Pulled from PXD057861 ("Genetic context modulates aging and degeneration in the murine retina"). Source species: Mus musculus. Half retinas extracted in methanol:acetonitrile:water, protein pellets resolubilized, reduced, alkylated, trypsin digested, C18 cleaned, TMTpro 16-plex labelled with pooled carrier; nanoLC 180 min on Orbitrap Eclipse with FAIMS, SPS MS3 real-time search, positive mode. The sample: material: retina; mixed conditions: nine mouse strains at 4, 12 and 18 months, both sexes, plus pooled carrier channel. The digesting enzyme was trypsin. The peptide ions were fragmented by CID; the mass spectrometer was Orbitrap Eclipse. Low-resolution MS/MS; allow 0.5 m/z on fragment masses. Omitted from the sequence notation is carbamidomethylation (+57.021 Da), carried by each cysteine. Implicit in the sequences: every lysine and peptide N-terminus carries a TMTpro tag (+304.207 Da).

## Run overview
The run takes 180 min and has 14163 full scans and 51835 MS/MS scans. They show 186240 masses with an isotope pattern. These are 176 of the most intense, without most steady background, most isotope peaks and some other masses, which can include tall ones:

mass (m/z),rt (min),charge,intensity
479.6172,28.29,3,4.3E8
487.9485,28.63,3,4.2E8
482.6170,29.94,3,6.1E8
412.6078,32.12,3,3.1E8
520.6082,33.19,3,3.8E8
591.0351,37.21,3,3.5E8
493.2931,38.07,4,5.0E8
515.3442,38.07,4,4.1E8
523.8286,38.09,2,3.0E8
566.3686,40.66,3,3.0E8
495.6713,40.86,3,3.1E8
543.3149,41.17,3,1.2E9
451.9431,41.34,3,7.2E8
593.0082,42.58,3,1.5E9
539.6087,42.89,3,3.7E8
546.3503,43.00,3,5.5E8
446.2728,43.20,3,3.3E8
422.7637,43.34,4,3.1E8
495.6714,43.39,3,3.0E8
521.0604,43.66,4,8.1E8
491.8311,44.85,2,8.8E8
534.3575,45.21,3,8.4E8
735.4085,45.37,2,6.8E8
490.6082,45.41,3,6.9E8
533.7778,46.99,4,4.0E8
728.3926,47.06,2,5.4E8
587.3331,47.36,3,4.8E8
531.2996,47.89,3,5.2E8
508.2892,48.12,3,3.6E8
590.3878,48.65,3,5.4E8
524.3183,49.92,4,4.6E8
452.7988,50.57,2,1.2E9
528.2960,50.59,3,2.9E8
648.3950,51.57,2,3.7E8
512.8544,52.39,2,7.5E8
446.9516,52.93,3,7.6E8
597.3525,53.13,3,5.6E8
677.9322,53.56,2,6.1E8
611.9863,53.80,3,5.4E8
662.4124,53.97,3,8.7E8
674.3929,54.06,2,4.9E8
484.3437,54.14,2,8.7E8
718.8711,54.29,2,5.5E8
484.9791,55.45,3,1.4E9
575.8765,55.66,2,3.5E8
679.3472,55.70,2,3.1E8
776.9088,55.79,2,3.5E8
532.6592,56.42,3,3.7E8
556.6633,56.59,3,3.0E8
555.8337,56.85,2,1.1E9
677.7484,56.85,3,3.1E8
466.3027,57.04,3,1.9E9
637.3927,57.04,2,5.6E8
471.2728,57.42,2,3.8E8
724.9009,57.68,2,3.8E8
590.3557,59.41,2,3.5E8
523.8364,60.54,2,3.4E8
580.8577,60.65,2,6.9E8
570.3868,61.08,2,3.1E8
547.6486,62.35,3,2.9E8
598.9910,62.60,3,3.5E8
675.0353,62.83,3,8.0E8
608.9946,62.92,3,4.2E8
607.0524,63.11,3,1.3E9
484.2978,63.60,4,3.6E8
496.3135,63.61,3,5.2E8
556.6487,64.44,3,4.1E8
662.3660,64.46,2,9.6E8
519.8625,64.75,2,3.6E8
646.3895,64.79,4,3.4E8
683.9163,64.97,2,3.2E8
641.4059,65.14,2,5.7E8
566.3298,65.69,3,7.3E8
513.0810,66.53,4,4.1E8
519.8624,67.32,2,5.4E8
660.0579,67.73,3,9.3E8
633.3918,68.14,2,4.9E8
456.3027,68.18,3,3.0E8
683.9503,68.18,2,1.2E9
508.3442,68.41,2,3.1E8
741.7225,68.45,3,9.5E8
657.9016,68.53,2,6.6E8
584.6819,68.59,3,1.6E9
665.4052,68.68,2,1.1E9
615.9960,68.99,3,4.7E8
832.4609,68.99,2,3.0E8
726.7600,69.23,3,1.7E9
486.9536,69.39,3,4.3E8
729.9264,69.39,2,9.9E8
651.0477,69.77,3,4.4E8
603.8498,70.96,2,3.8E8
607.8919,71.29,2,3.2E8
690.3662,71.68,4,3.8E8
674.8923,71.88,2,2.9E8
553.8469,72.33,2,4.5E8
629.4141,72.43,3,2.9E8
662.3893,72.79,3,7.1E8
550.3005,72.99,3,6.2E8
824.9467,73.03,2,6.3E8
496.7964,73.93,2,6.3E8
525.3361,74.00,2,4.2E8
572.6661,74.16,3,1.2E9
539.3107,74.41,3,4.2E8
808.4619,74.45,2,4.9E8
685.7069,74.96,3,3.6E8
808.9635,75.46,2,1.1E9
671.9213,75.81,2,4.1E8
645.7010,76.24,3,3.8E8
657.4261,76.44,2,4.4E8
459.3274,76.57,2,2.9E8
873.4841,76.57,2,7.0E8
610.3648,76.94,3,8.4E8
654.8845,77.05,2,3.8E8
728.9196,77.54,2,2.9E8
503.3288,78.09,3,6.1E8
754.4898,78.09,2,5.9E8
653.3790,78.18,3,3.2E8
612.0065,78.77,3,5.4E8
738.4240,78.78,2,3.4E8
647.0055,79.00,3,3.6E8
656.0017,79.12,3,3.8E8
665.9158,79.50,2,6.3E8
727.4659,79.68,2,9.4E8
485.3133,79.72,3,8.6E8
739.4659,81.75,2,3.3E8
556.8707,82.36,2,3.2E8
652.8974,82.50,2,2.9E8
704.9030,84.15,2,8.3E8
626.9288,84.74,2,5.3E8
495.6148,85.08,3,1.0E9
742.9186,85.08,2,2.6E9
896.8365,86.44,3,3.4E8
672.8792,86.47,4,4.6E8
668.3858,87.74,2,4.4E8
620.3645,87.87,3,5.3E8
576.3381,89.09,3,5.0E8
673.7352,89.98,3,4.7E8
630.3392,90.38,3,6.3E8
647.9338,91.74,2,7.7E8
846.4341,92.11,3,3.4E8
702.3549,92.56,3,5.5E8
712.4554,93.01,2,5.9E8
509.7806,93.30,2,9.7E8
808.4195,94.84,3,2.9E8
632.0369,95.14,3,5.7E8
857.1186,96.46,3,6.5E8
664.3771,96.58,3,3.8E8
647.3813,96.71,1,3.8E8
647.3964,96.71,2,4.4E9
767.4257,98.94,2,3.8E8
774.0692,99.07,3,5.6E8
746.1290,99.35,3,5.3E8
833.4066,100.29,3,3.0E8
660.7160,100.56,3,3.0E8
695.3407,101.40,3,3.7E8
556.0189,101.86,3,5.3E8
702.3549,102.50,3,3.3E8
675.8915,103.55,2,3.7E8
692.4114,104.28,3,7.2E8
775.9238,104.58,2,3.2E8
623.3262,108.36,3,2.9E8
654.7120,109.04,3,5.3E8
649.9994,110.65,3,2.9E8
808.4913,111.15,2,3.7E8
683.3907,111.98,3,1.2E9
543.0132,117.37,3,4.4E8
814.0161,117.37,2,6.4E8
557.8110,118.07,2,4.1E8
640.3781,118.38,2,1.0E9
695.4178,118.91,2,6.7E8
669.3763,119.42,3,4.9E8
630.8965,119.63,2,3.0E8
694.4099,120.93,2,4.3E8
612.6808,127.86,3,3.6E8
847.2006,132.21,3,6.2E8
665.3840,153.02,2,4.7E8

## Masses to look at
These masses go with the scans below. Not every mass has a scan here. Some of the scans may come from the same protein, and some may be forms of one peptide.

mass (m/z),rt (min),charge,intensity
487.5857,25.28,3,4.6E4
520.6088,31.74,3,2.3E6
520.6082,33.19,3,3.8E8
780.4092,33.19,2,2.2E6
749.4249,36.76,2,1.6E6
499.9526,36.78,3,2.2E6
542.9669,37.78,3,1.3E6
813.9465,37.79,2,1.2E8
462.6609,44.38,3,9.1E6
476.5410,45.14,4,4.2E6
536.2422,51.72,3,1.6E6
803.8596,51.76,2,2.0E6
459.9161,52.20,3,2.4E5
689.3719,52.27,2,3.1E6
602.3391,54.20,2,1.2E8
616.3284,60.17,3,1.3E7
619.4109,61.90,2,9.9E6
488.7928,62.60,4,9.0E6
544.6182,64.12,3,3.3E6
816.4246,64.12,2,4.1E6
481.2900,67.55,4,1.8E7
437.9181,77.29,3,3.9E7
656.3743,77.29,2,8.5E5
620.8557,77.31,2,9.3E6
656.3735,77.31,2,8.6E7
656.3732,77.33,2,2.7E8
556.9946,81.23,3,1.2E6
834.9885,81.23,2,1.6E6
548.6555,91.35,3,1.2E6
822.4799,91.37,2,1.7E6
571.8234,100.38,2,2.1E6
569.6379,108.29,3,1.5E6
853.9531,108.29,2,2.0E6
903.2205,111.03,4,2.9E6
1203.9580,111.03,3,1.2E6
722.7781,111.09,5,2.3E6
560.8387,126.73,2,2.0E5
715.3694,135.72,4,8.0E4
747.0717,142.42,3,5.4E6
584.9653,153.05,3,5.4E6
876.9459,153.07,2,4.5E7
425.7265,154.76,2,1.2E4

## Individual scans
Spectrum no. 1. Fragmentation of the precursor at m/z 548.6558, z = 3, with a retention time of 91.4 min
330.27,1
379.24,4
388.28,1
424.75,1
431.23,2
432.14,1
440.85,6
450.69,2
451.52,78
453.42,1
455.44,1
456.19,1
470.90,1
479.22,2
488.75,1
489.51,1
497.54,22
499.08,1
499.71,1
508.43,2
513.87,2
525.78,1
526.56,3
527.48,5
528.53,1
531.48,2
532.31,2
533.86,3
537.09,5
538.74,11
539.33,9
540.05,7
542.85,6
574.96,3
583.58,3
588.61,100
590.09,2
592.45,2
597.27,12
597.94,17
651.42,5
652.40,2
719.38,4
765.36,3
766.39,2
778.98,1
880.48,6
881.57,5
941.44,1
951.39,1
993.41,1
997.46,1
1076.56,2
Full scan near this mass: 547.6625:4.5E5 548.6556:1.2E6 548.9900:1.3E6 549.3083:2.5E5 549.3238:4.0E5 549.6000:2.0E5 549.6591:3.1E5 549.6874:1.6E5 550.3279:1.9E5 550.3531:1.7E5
Peptide: FSPEDLTVK (near certain)
Fragment assignments:
451.52 y1
651.42 y3
539.33 b2
765.36 b4
880.48 b5
497.54 b6^2
1076.56 b7-18
538.74 b7-18^2
588.61 b8-18^2
597.27 b8^2 or y8^2
542.85 precursor-18^3
652.40 y3 M+1
766.39 b4 M+1

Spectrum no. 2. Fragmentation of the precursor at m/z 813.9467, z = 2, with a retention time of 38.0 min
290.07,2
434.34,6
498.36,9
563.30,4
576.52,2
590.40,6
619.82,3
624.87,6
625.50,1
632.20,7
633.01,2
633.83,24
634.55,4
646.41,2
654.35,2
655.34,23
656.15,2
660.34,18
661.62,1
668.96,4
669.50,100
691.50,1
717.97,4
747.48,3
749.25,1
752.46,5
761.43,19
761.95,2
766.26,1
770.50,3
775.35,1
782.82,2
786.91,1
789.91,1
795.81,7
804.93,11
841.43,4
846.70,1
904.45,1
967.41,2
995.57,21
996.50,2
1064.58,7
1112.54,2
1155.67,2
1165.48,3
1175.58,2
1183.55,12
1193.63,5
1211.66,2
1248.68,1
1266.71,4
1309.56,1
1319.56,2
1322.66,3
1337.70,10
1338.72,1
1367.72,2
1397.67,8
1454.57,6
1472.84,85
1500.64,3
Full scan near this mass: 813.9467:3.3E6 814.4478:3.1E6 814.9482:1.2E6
Peptide: EEKPSSAPSS (near certain)
Fragment assignments:
290.07 y3
632.20 y7
1193.63 y9
434.34 b1
563.30 b2
995.57 b3
590.40 b5^2
1266.71 b6
633.83 b6^2
1337.70 b7
669.50 b7^2
717.97 b8^2
761.43 b9^2
1175.58 y9-18
1248.68 b6-18
660.34 b7-18^2
804.93 precursor-18^2
633.01 y7 M+1
996.50 b3 M+1
1338.72 b7 M+1

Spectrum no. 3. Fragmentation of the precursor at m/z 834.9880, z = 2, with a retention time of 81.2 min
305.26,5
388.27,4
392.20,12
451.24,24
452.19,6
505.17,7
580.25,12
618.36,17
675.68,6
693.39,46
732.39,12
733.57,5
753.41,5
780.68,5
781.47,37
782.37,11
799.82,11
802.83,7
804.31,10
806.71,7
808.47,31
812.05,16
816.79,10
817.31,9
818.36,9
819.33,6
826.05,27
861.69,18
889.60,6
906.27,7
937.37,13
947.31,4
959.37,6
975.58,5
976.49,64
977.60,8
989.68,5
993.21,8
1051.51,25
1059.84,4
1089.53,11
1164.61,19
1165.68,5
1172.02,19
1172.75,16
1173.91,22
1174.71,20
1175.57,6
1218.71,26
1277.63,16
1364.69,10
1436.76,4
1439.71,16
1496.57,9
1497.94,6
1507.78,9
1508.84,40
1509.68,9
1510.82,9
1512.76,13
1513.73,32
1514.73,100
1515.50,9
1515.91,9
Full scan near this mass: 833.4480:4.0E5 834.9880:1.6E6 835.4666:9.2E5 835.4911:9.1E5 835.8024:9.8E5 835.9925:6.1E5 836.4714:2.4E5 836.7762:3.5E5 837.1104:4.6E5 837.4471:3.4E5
Peptide: SLLNEDLEK (near certain)
Fragment assignments:
451.24 y1
580.25 y2
693.39 y3
808.47 y4
937.37 y5
1051.51 y6
1164.61 y7
1277.63 y8
392.20 b1
505.17 b2
618.36 b3
732.39 b4
976.49 b6
1089.53 b7
1218.71 b8
959.37 b6-17
826.05 precursor-18^2
452.19 y1 M+1
733.57 b4 M+1
977.60 b6 M+1
1165.68 y7 M+1

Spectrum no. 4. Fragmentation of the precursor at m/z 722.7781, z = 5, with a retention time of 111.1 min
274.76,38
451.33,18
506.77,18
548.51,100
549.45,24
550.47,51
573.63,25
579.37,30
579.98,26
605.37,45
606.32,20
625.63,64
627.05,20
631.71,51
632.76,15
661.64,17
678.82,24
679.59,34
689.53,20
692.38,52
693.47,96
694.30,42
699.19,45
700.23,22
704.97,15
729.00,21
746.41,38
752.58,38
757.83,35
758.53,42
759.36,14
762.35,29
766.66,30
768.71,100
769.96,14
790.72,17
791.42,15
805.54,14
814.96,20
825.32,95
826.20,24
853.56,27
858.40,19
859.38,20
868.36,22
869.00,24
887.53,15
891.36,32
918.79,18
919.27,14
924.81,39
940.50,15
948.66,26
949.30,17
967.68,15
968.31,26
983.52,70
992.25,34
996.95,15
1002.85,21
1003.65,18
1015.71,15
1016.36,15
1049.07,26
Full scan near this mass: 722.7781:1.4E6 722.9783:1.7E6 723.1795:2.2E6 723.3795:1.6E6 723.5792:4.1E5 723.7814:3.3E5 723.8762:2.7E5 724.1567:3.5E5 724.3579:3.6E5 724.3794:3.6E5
Peptide: YRLPSNVDQSALSCSLSADGMLTFSGPK (near certain)
Fragment assignments:
451.33 y1
548.51 y2
605.37 y3
692.38 y4
940.50 y6
678.82 y10^2
858.40 y14^2
625.63 b8^2
689.53 b9^2
768.71 b11^2
868.36 b13^2
948.66 b14^2
992.25 b15^2
549.45 y2 M+1

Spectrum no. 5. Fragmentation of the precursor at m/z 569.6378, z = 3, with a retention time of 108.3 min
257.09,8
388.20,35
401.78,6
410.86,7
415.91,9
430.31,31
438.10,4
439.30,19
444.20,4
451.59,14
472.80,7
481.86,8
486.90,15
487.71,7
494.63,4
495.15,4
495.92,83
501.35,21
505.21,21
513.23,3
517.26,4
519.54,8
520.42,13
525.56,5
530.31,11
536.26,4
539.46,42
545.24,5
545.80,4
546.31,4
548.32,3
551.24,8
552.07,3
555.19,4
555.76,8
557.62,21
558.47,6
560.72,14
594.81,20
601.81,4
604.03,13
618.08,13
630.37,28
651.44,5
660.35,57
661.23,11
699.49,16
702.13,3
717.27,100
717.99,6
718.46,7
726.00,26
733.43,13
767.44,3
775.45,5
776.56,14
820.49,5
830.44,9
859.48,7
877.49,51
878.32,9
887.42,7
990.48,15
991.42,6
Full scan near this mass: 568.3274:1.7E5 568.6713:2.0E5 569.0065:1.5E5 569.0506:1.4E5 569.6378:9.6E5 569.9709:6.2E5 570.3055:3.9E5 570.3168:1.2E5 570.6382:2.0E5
Peptide: TVLDSGISELMTH (near certain)
Fragment assignments:
257.09 y2
388.20 y3
501.35 y4
630.37 y5
717.27 y6
830.44 y7
415.91 y7^2
887.42 y8
444.20 y8^2
545.24 y10^2
601.81 y11^2
505.21 b2
733.43 b4
820.49 b5
877.49 b6
439.30 b6^2
990.48 b7
495.92 b7^2
539.46 b8^2
604.03 b9^2
660.35 b10^2
726.00 b11^2
776.56 b12^2
859.48 b6-18
430.31 b6-18^2
486.90 b7-18^2
530.31 b8-18^2
594.81 b9-18^2
878.32 b6 M+1
991.42 b7 M+1

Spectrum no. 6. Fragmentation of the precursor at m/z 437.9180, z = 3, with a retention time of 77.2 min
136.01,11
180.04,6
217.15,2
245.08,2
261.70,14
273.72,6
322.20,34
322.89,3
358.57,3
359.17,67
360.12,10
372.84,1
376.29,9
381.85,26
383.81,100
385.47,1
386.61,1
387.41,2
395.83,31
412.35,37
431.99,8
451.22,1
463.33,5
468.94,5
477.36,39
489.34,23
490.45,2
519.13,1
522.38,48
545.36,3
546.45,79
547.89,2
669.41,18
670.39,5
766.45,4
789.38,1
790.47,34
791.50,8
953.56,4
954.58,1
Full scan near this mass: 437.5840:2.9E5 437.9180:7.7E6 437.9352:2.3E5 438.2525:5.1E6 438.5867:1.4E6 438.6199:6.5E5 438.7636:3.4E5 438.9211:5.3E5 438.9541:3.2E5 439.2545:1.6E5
Peptide: ALGPFYPSR (near certain)
Fragment assignments:
359.17 y3
180.04 y3^2
522.38 y4
261.70 y4^2
669.41 y5
766.45 y6
383.81 y6^2
412.35 y7^2
376.29 b1
489.34 b2
546.45 b3
273.72 b3^2
322.20 b4^2
790.47 b5
395.83 b5^2
953.56 b6
477.36 b6^2
431.99 precursor-18^3
136.01 imm Y
360.12 y3 M+1
490.45 b2 M+1
670.39 y5 M+1
791.50 b5 M+1
954.58 b6 M+1

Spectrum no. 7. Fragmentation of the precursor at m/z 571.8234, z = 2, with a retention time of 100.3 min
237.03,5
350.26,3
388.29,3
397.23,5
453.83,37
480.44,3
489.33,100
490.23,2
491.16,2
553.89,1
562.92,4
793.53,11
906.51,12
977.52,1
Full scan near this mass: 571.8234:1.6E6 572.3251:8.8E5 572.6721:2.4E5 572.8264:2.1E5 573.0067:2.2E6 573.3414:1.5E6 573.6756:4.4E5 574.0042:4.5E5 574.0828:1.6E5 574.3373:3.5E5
Peptide: NSSSIIAF (very likely)
Fragment assignments:
237.03 y2
350.26 y3
793.53 b5
906.51 b6
977.52 b7
489.33 b2-17
562.92 precursor-18^2
490.23 b2-17 M+1

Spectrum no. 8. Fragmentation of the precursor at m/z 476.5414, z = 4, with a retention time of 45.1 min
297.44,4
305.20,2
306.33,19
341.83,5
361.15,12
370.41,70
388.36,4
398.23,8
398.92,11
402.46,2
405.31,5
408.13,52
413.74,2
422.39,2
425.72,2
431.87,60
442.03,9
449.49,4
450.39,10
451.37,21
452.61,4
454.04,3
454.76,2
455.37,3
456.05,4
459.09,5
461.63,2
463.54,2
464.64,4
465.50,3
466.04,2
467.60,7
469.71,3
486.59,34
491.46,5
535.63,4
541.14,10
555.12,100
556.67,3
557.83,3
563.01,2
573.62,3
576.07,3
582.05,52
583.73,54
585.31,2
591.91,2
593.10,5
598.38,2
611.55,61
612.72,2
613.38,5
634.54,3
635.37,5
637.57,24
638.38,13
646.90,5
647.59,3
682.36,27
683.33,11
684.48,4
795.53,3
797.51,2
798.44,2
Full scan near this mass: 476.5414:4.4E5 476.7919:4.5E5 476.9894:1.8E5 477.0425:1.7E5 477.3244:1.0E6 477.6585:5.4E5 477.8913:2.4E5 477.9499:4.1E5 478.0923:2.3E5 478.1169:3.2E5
Peptide: KAYHLACK (near certain)
Fragment assignments:
451.37 y1
306.33 y2^2
682.36 y3
795.53 y4
583.73 y7^2
486.59 b3^2
555.12 b4^2
370.41 b4^3
408.13 b5^3
431.87 b6^3
611.55 b5^2 or y2
683.33 y3 M+1

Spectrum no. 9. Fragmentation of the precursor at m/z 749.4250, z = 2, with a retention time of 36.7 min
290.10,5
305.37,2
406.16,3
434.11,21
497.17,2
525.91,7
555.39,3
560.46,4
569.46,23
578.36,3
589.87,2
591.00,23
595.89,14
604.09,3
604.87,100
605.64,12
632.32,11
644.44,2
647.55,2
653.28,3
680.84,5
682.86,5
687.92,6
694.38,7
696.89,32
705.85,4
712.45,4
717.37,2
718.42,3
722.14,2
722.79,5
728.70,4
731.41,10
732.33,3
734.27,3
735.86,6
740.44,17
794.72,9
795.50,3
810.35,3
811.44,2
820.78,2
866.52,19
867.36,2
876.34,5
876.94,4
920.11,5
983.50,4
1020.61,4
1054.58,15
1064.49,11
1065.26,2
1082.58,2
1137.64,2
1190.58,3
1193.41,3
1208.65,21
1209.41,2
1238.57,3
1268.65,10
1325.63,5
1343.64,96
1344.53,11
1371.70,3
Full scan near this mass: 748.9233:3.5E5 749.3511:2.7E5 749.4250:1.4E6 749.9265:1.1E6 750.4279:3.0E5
Compared with scan 2, this peptide measures about 129.04 Da lighter. Shared peaks include scan 2's b1, y3 and y7. Moved by the same mass, divided by the ion's charge: that scan's b3 to 866.52 (b2 here), b6 to 1137.64 (b5 here), b6^2 to 569.46 (b5^2 here), b7 to 1208.65 (b6 here), b7^2 to 604.87 (b6^2 here).
Peptide: EKPSSAPSS (near certain)
Fragment assignments:
290.10 y3
632.32 y7
1064.49 y8
434.11 b1
866.52 b2
1137.64 b5
569.46 b5^2
1208.65 b6
604.87 b6^2
696.89 b8^2
1190.58 b6-18
595.89 b6-18^2
406.16 a1
740.44 precursor-18^2
867.36 b2 M+1

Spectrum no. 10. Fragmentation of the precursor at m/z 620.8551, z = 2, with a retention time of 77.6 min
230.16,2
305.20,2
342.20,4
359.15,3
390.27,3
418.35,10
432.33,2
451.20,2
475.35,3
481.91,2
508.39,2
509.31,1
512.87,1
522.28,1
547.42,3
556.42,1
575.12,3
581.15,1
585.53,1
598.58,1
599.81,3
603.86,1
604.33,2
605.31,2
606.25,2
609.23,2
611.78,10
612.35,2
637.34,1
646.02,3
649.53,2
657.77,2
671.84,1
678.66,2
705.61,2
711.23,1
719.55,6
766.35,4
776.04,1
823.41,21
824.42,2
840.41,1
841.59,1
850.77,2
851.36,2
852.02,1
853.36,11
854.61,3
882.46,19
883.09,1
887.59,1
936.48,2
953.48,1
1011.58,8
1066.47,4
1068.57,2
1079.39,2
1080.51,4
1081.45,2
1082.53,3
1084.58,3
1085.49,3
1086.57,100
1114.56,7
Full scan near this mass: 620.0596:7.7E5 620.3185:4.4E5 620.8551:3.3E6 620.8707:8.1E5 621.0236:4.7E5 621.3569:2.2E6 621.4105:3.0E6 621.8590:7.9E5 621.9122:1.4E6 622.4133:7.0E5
Against scan 6, this peptide measures about 71.04 Da lighter. Recurring here: scan 6's y3 and y6. Shifted by that mass: that scan's b2 to 418.35 (b1 here), b3 to 475.35 (b2 here), b5 to 719.55 (b4 here), b6 to 882.46 (b5 here).
Peptide: LGPFYPSR (near certain)
Fragment assignments:
359.15 y3
766.35 y6
823.41 y7
418.35 b1
475.35 b2
719.55 b4
882.46 b5
1066.47 b7
342.20 y3-17
390.27 a1
611.78 precursor-18^2
824.42 y7 M+1

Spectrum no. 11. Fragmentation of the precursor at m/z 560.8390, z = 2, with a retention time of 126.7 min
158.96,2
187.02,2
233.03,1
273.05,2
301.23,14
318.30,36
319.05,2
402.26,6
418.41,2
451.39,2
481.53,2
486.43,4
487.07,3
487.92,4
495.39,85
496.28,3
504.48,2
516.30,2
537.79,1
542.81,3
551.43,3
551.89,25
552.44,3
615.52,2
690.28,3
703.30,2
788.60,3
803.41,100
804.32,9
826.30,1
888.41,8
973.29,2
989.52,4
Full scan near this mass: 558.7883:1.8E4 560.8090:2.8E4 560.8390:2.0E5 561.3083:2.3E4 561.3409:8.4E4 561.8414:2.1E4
Peptide: LTNGIWI (near certain)
Fragment assignments:
318.30 y2
690.28 b4
803.41 b5
989.52 b6
301.23 y2-17
551.89 precursor-18^2
158.96 imm W
804.32 b5 M+1

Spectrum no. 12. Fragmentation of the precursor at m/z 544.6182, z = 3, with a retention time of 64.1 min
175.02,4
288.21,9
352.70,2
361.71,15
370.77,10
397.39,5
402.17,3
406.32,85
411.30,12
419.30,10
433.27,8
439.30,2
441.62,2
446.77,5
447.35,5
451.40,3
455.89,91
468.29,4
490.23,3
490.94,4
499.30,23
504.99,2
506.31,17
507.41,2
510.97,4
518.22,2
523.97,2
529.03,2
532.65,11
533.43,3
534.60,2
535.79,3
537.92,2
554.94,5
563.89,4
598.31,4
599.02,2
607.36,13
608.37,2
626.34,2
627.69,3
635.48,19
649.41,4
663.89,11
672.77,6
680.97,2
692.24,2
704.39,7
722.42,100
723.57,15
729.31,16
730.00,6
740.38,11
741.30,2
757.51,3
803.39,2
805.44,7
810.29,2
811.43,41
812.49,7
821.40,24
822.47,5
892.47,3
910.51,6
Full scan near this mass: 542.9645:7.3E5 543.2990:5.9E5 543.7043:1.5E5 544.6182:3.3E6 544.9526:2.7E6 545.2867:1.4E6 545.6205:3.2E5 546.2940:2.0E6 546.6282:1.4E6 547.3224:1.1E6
Peptide: YASNAVSESMIR (near certain)
Fragment assignments:
288.21 y2
419.30 y3
506.31 y4
635.48 y5
361.71 y6^2
821.40 y7
411.30 y7^2
468.29 b1
626.34 b3
740.38 b4
370.77 b4^2
811.43 b5
406.32 b5^2
910.51 b6
455.89 b6^2
499.30 b7^2
563.89 b8^2
607.36 b9^2
729.31 b11^2
704.39 y6-18
803.39 y7-18
663.89 b10-18^2
722.42 y6 or b4-18
507.41 y4 M+1
741.30 b4 M+1
812.49 b5 M+1
822.47 y7 M+1

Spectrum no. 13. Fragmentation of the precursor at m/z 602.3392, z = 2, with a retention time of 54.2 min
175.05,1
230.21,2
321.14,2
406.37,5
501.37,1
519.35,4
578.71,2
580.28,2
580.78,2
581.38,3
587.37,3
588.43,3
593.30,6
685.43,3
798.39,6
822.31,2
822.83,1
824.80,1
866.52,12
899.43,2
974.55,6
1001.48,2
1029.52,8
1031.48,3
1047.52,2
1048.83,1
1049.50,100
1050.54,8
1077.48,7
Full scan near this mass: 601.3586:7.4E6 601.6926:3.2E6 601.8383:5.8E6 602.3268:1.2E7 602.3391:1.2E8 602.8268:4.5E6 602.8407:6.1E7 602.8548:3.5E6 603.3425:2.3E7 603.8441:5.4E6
Peptide: TISPYYR (near certain)
Fragment assignments:
175.05 y1
798.39 y6
406.37 b1
519.35 b2
866.52 b5
1029.52 b6
321.14 y2-17
580.28 y4-18
581.38 y4-17
1001.48 a6
593.30 precursor-18^2

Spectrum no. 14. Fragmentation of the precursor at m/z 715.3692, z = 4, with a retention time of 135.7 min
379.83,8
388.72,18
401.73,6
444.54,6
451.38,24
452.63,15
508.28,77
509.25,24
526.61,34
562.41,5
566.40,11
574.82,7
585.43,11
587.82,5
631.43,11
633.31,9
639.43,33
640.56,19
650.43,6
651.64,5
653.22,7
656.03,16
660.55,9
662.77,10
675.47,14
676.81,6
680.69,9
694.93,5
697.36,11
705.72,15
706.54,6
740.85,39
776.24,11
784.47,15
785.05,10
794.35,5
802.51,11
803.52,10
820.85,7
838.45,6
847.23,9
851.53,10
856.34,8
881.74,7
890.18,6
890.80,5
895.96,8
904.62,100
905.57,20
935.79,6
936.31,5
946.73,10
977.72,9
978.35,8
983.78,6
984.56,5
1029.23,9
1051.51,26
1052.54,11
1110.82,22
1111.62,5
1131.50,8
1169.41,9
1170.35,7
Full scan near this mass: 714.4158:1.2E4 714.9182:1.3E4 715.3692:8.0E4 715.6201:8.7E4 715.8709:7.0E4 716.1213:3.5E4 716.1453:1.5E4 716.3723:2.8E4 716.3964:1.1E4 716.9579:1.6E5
Peptide: LGSLTQFPNFETACWYMGK (near certain)
Fragment assignments:
451.38 y1
508.28 y2
639.43 y3
802.51 y4
401.73 y4^2
562.41 b3
675.47 b4
1051.51 b7
526.61 b7^2
705.72 b10^2
1029.23 b15^2
1110.82 b16^2
784.47 y4-18
904.62 b6 or y12^2
509.25 y2 M+1
1052.54 b7 M+1

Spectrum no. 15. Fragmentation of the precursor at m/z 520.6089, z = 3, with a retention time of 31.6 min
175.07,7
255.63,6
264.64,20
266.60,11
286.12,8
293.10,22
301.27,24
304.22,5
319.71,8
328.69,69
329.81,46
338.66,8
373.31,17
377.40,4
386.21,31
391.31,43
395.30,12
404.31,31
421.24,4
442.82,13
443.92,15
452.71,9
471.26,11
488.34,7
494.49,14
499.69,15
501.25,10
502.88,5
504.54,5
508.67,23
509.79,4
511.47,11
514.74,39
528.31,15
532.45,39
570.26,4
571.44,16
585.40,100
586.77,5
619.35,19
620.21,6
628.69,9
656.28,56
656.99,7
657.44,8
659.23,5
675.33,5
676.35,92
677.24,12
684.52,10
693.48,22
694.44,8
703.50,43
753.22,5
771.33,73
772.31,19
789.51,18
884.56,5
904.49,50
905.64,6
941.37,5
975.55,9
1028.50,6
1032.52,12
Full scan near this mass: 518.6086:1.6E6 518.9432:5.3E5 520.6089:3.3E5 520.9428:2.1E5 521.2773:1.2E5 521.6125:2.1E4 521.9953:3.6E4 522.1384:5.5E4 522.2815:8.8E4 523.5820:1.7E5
Peptide: VQSGLDAGHSER (near certain)
Fragment assignments:
175.07 y1
304.22 y2
391.31 y3
528.31 y4
264.64 y4^2
293.10 y5^2
656.28 y6
328.69 y6^2
771.33 y7
386.21 y7^2
884.56 y8
442.82 y8^2
941.37 y9
471.26 y9^2
1028.50 y10
404.31 b1
532.45 b2
619.35 b3
676.35 b4
789.51 b5
395.30 b5^2
904.49 b6
452.71 b6^2
975.55 b7
488.34 b7^2
1032.52 b8
628.69 b10^2
693.48 b11^2
286.12 y2-18
373.31 y3-18
319.71 y6-18^2
443.92 b6-18^2
684.52 b11-18^2
585.40 b9^2 or y5
620.21 b3 M+1
677.24 b4 M+1
772.31 y7 M+1
905.64 b6 M+1

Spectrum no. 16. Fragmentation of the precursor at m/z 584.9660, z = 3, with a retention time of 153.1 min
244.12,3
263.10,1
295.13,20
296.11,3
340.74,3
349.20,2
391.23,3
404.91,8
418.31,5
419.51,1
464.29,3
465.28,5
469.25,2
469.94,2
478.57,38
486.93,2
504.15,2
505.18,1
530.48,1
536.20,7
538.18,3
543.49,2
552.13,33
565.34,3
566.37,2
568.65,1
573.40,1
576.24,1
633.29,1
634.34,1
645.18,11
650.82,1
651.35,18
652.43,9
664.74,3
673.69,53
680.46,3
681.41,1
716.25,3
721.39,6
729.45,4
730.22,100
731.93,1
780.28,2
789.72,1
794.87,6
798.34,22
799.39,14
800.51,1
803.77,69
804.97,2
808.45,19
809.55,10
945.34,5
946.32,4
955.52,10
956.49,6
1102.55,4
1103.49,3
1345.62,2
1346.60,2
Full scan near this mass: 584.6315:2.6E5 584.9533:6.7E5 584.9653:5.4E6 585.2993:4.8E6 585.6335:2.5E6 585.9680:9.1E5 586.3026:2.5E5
Peptide: LFDQFFGEGLFE (near certain)
Fragment assignments:
295.13 y2
465.28 y4
651.35 y6
798.34 y7
945.34 y8
418.31 b1
565.34 b2
680.46 b3
340.74 b3^2
808.45 b4
404.91 b4^2
955.52 b5
478.57 b5^2
1102.55 b6
552.13 b6^2
645.18 b8^2
673.69 b9^2
730.22 b10^2
803.77 b11^2
464.29 y8-18^2
419.51 b1 M+1
681.41 b3 M+1
799.39 y7 M+1
809.55 b4 M+1
946.32 y8 M+1
956.49 b5 M+1
1103.49 b6 M+1

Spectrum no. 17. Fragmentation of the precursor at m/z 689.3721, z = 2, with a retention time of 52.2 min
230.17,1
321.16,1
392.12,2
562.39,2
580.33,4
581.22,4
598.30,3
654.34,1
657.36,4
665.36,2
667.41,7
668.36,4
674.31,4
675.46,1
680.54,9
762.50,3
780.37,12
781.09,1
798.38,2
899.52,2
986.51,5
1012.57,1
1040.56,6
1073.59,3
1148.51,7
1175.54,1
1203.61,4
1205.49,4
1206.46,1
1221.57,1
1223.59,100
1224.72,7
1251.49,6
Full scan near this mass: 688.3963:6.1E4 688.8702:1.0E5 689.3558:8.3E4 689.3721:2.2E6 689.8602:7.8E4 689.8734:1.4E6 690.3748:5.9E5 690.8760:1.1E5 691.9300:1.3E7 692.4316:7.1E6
Compared with scan 13, the neutral mass is about 174.07 Da heavier. Shared peaks include scan 13's y6. Moved by the same mass: scan 13's b1 to 580.33 (b3 here), b5 to 1040.56 (b7 here), b6 to 1203.61 (b8 here).
Peptide: SSTISPYYR (near certain)
Fragment assignments:
598.30 y4
798.38 y6
899.52 y7
986.51 y8
392.12 b1
580.33 b3
1040.56 b7
1203.61 b8
321.16 y2-17
667.41 y5-18
562.39 b3-18
762.50 b5-18
780.37 b5 or y6-18
680.54 precursor-18^2

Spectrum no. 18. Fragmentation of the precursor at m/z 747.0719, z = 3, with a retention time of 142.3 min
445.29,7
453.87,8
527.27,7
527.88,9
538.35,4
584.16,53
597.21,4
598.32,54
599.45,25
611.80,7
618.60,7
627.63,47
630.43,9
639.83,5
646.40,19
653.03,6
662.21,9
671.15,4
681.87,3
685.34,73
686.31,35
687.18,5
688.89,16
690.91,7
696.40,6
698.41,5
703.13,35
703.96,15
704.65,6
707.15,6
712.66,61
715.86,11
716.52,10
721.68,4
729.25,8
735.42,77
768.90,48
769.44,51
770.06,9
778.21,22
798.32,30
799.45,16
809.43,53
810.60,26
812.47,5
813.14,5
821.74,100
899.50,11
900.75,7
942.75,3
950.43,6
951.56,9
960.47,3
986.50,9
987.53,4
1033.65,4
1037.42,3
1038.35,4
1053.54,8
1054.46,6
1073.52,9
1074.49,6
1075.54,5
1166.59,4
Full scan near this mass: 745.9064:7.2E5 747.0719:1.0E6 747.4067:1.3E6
Against scan 17, the neutral mass is about 861.46 Da heavier. Shared peaks include scan 17's y4, y6, y7 and y8.
Peptide: YDLLPFLSSTISPYYR (near certain)
Fragment assignments:
598.32 y4
685.34 y5
798.32 y6
899.50 y7
986.50 y8
1073.52 y9
715.86 y12^2
696.40 b3
809.43 b4
453.87 b5^2
1053.54 b6
1166.59 b7
627.63 b8^2
778.21 b11^2
821.74 b12^2
951.56 b14^2
712.66 b10-18^2
768.90 b11-18^2
812.47 b12-18^2
599.45 y4 M+1
686.31 y5 M+1
799.45 y6 M+1
810.60 b4 M+1
987.53 y8 M+1
1054.46 b6 M+1
1074.49 y9 M+1

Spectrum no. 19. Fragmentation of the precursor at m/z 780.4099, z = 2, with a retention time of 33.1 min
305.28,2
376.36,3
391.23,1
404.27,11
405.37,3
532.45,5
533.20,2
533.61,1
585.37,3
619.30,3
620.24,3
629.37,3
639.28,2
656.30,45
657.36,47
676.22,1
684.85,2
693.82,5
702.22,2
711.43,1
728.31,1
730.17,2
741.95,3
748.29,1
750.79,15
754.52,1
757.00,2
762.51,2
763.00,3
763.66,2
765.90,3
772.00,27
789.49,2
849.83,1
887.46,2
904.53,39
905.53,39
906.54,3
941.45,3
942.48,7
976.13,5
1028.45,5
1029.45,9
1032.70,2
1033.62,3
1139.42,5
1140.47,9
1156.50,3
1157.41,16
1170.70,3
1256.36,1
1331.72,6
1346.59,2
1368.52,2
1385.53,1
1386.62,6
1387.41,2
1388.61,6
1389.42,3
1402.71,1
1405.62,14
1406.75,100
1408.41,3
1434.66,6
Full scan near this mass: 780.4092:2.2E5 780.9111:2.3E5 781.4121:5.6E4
Same neutral mass as scan 15, at another charge. Shared peaks include that scan's b3, b5, b6, b8, y3, y6, y9 and y10.
Peptide: VQSGLDAGHSER (near certain)
Fragment assignments:
391.23 y3
656.30 y6
941.45 y9
1028.45 y10
1156.50 y11
404.27 b1
532.45 b2
619.30 b3
789.49 b5
904.53 b6
1032.70 b8
1139.42 y11-17
376.36 a1
405.37 b1 M+1

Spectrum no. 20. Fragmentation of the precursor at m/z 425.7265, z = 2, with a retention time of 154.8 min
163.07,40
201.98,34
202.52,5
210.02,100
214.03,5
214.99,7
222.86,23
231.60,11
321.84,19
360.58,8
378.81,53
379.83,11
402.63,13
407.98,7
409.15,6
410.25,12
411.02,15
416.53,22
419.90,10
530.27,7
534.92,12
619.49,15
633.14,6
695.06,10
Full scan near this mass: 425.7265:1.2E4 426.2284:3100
Peptide: unassigned

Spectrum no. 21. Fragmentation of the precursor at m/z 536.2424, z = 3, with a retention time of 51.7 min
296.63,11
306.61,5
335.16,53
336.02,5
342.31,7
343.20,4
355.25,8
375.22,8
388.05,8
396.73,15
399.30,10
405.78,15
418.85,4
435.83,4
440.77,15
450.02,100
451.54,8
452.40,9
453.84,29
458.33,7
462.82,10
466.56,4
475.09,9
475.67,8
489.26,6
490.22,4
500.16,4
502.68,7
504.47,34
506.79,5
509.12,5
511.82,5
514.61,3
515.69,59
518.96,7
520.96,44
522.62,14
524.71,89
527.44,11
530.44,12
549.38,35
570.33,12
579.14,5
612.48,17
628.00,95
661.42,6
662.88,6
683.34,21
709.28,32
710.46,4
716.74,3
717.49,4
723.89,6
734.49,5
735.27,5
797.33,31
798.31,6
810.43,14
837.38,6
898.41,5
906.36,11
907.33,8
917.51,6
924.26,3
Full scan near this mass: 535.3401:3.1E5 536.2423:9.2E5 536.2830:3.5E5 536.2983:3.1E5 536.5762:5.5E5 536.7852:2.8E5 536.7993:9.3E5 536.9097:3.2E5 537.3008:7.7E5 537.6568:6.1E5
Peptide: FCANTCVDCR (near certain)
Fragment assignments:
335.16 y2
549.38 y4
709.28 y5
355.25 y5^2
810.43 y6
405.78 y6^2
924.26 y7
462.82 y7^2
452.40 b1
612.48 b2
683.34 b3
797.33 b4
399.30 b4^2
898.41 b5
396.73 y6-18^2
906.36 y7-18
453.84 y7-18^2
440.77 b5-18^2
520.96 b6-18^2
570.33 b7-18^2
628.00 b8-18^2
450.02 b5^2 or y3
710.46 y5 M+1
798.31 b4 M+1
907.33 y7-18 M+1

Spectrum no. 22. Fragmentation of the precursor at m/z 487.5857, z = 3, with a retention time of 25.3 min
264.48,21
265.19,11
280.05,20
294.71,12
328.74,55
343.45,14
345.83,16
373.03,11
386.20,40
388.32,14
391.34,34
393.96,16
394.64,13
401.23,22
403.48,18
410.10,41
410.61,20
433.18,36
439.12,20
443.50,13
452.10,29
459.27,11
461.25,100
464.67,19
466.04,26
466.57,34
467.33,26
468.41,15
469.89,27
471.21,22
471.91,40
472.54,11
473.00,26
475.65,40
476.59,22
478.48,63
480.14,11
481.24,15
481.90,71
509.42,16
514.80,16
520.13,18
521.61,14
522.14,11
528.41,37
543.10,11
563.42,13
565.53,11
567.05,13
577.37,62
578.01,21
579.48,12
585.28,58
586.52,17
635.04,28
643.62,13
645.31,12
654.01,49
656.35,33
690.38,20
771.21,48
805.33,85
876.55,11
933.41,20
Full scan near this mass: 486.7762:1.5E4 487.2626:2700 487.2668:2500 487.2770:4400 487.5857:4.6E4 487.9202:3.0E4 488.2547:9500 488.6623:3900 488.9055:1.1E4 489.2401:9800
Compared with scan 15, the neutral mass is about 99.07 Da lighter. Shared peaks include scan 15's y3, y4, y6, y6^2, y7, y7^2 and y9^2. Shifted by that mass, divided by the ion's charge: scan 15's b2 to 433.18 (b1 here), b4 to 577.37 (b3 here), b5 to 690.38 (b4 here), b6 to 805.33 (b5 here), b6^2 to 403.48 (b5^2 here).
Peptide: QSGLDAGHSER (near certain)
Fragment assignments:
391.34 y3
528.41 y4
585.28 y5
656.35 y6
328.74 y6^2
771.21 y7
386.20 y7^2
471.21 y9^2
514.80 y10^2
433.18 b1
577.37 b3
690.38 b4
805.33 b5
403.48 b5^2
876.55 b6
933.41 b7
579.48 b9^2
481.90 precursor-18^3

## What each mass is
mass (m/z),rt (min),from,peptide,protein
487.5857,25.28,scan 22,QSGLDAGHSER,Cryaa
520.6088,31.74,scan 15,VQSGLDAGHSER,Cryaa
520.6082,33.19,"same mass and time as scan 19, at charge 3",VQSGLDAGHSER,Cryaa
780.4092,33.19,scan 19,VQSGLDAGHSER,Cryaa
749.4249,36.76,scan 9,EKPSSAPSS,Cryaa
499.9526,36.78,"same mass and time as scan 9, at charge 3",EKPSSAPSS,Cryaa
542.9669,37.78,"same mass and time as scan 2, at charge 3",EEKPSSAPSS,Cryaa
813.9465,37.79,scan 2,EEKPSSAPSS,Cryaa
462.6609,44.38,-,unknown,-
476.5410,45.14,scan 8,KAYHLACK,Pacsin1
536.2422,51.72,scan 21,FCANTCVDCR,Fhl1
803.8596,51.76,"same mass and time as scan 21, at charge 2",FCANTCVDCR,Fhl1
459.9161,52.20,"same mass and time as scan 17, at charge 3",SSTISPYYR,Cryaa
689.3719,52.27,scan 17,SSTISPYYR,Cryaa
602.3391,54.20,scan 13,TISPYYR,Cryaa
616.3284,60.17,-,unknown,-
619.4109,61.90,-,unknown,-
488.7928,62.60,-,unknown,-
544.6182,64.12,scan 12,YASNAVSESMIR,Dnpep
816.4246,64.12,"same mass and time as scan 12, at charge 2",YASNAVSESMIR,Dnpep
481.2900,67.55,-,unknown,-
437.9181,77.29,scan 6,ALGPFYPSR,Cryaa
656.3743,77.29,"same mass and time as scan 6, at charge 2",ALGPFYPSR,Cryaa
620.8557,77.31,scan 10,LGPFYPSR,Cryaa
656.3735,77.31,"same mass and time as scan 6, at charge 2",ALGPFYPSR,Cryaa
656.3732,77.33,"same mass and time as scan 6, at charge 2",ALGPFYPSR,Cryaa
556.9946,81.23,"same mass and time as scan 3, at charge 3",SLLNEDLEK,Pacsin1
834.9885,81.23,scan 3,SLLNEDLEK,Pacsin1
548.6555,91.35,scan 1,FSPEDLTVK,Cryaa
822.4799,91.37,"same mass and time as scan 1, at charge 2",FSPEDLTVK,Cryaa
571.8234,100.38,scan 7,NSSSIIAF,Dnpep
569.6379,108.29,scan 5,TVLDSGISELMTH,Cryaa
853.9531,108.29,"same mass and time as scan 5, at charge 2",TVLDSGISELMTH,Cryaa
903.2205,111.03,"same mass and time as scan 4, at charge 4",YRLPSNVDQSALSCSLSADGMLTFSGPK,Cryaa
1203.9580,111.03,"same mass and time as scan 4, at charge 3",YRLPSNVDQSALSCSLSADGMLTFSGPK,Cryaa
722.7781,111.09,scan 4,YRLPSNVDQSALSCSLSADGMLTFSGPK,Cryaa
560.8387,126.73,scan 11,LTNGIWI,Ap2b1
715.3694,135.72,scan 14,LGSLTQFPNFETACWYMGK,Phf2
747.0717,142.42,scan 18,YDLLPFLSSTISPYYR,Cryaa
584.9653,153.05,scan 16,LFDQFFGEGLFE,Cryaa
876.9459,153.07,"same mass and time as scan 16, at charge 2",LFDQFFGEGLFE,Cryaa
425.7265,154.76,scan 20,unknown,-

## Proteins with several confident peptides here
- Scans 1, 2, 4, 5, 6, 9, 10, 13, 15, 16, 17, 18, 19 and 22: 13 peptides of Alpha-crystallin A chain (Cryaa, P24622). These scans cover residues 13-49, 55-67, 103-111, 141-180 and 187-196 of its 196 residues.
- Scans 3 and 8: 2 peptides of Protein kinase C and casein kinase substrate in neurons protein 1 (Pacsin1, Q61644). These scans cover residues 101-109 and 155-162 of its 441 residues.
- Scans 7 and 12: 2 peptides of Aspartyl aminopeptidase (Dnpep, Q9Z2W0). These scans cover residues 67-74 and 379-390 of its 473 residues.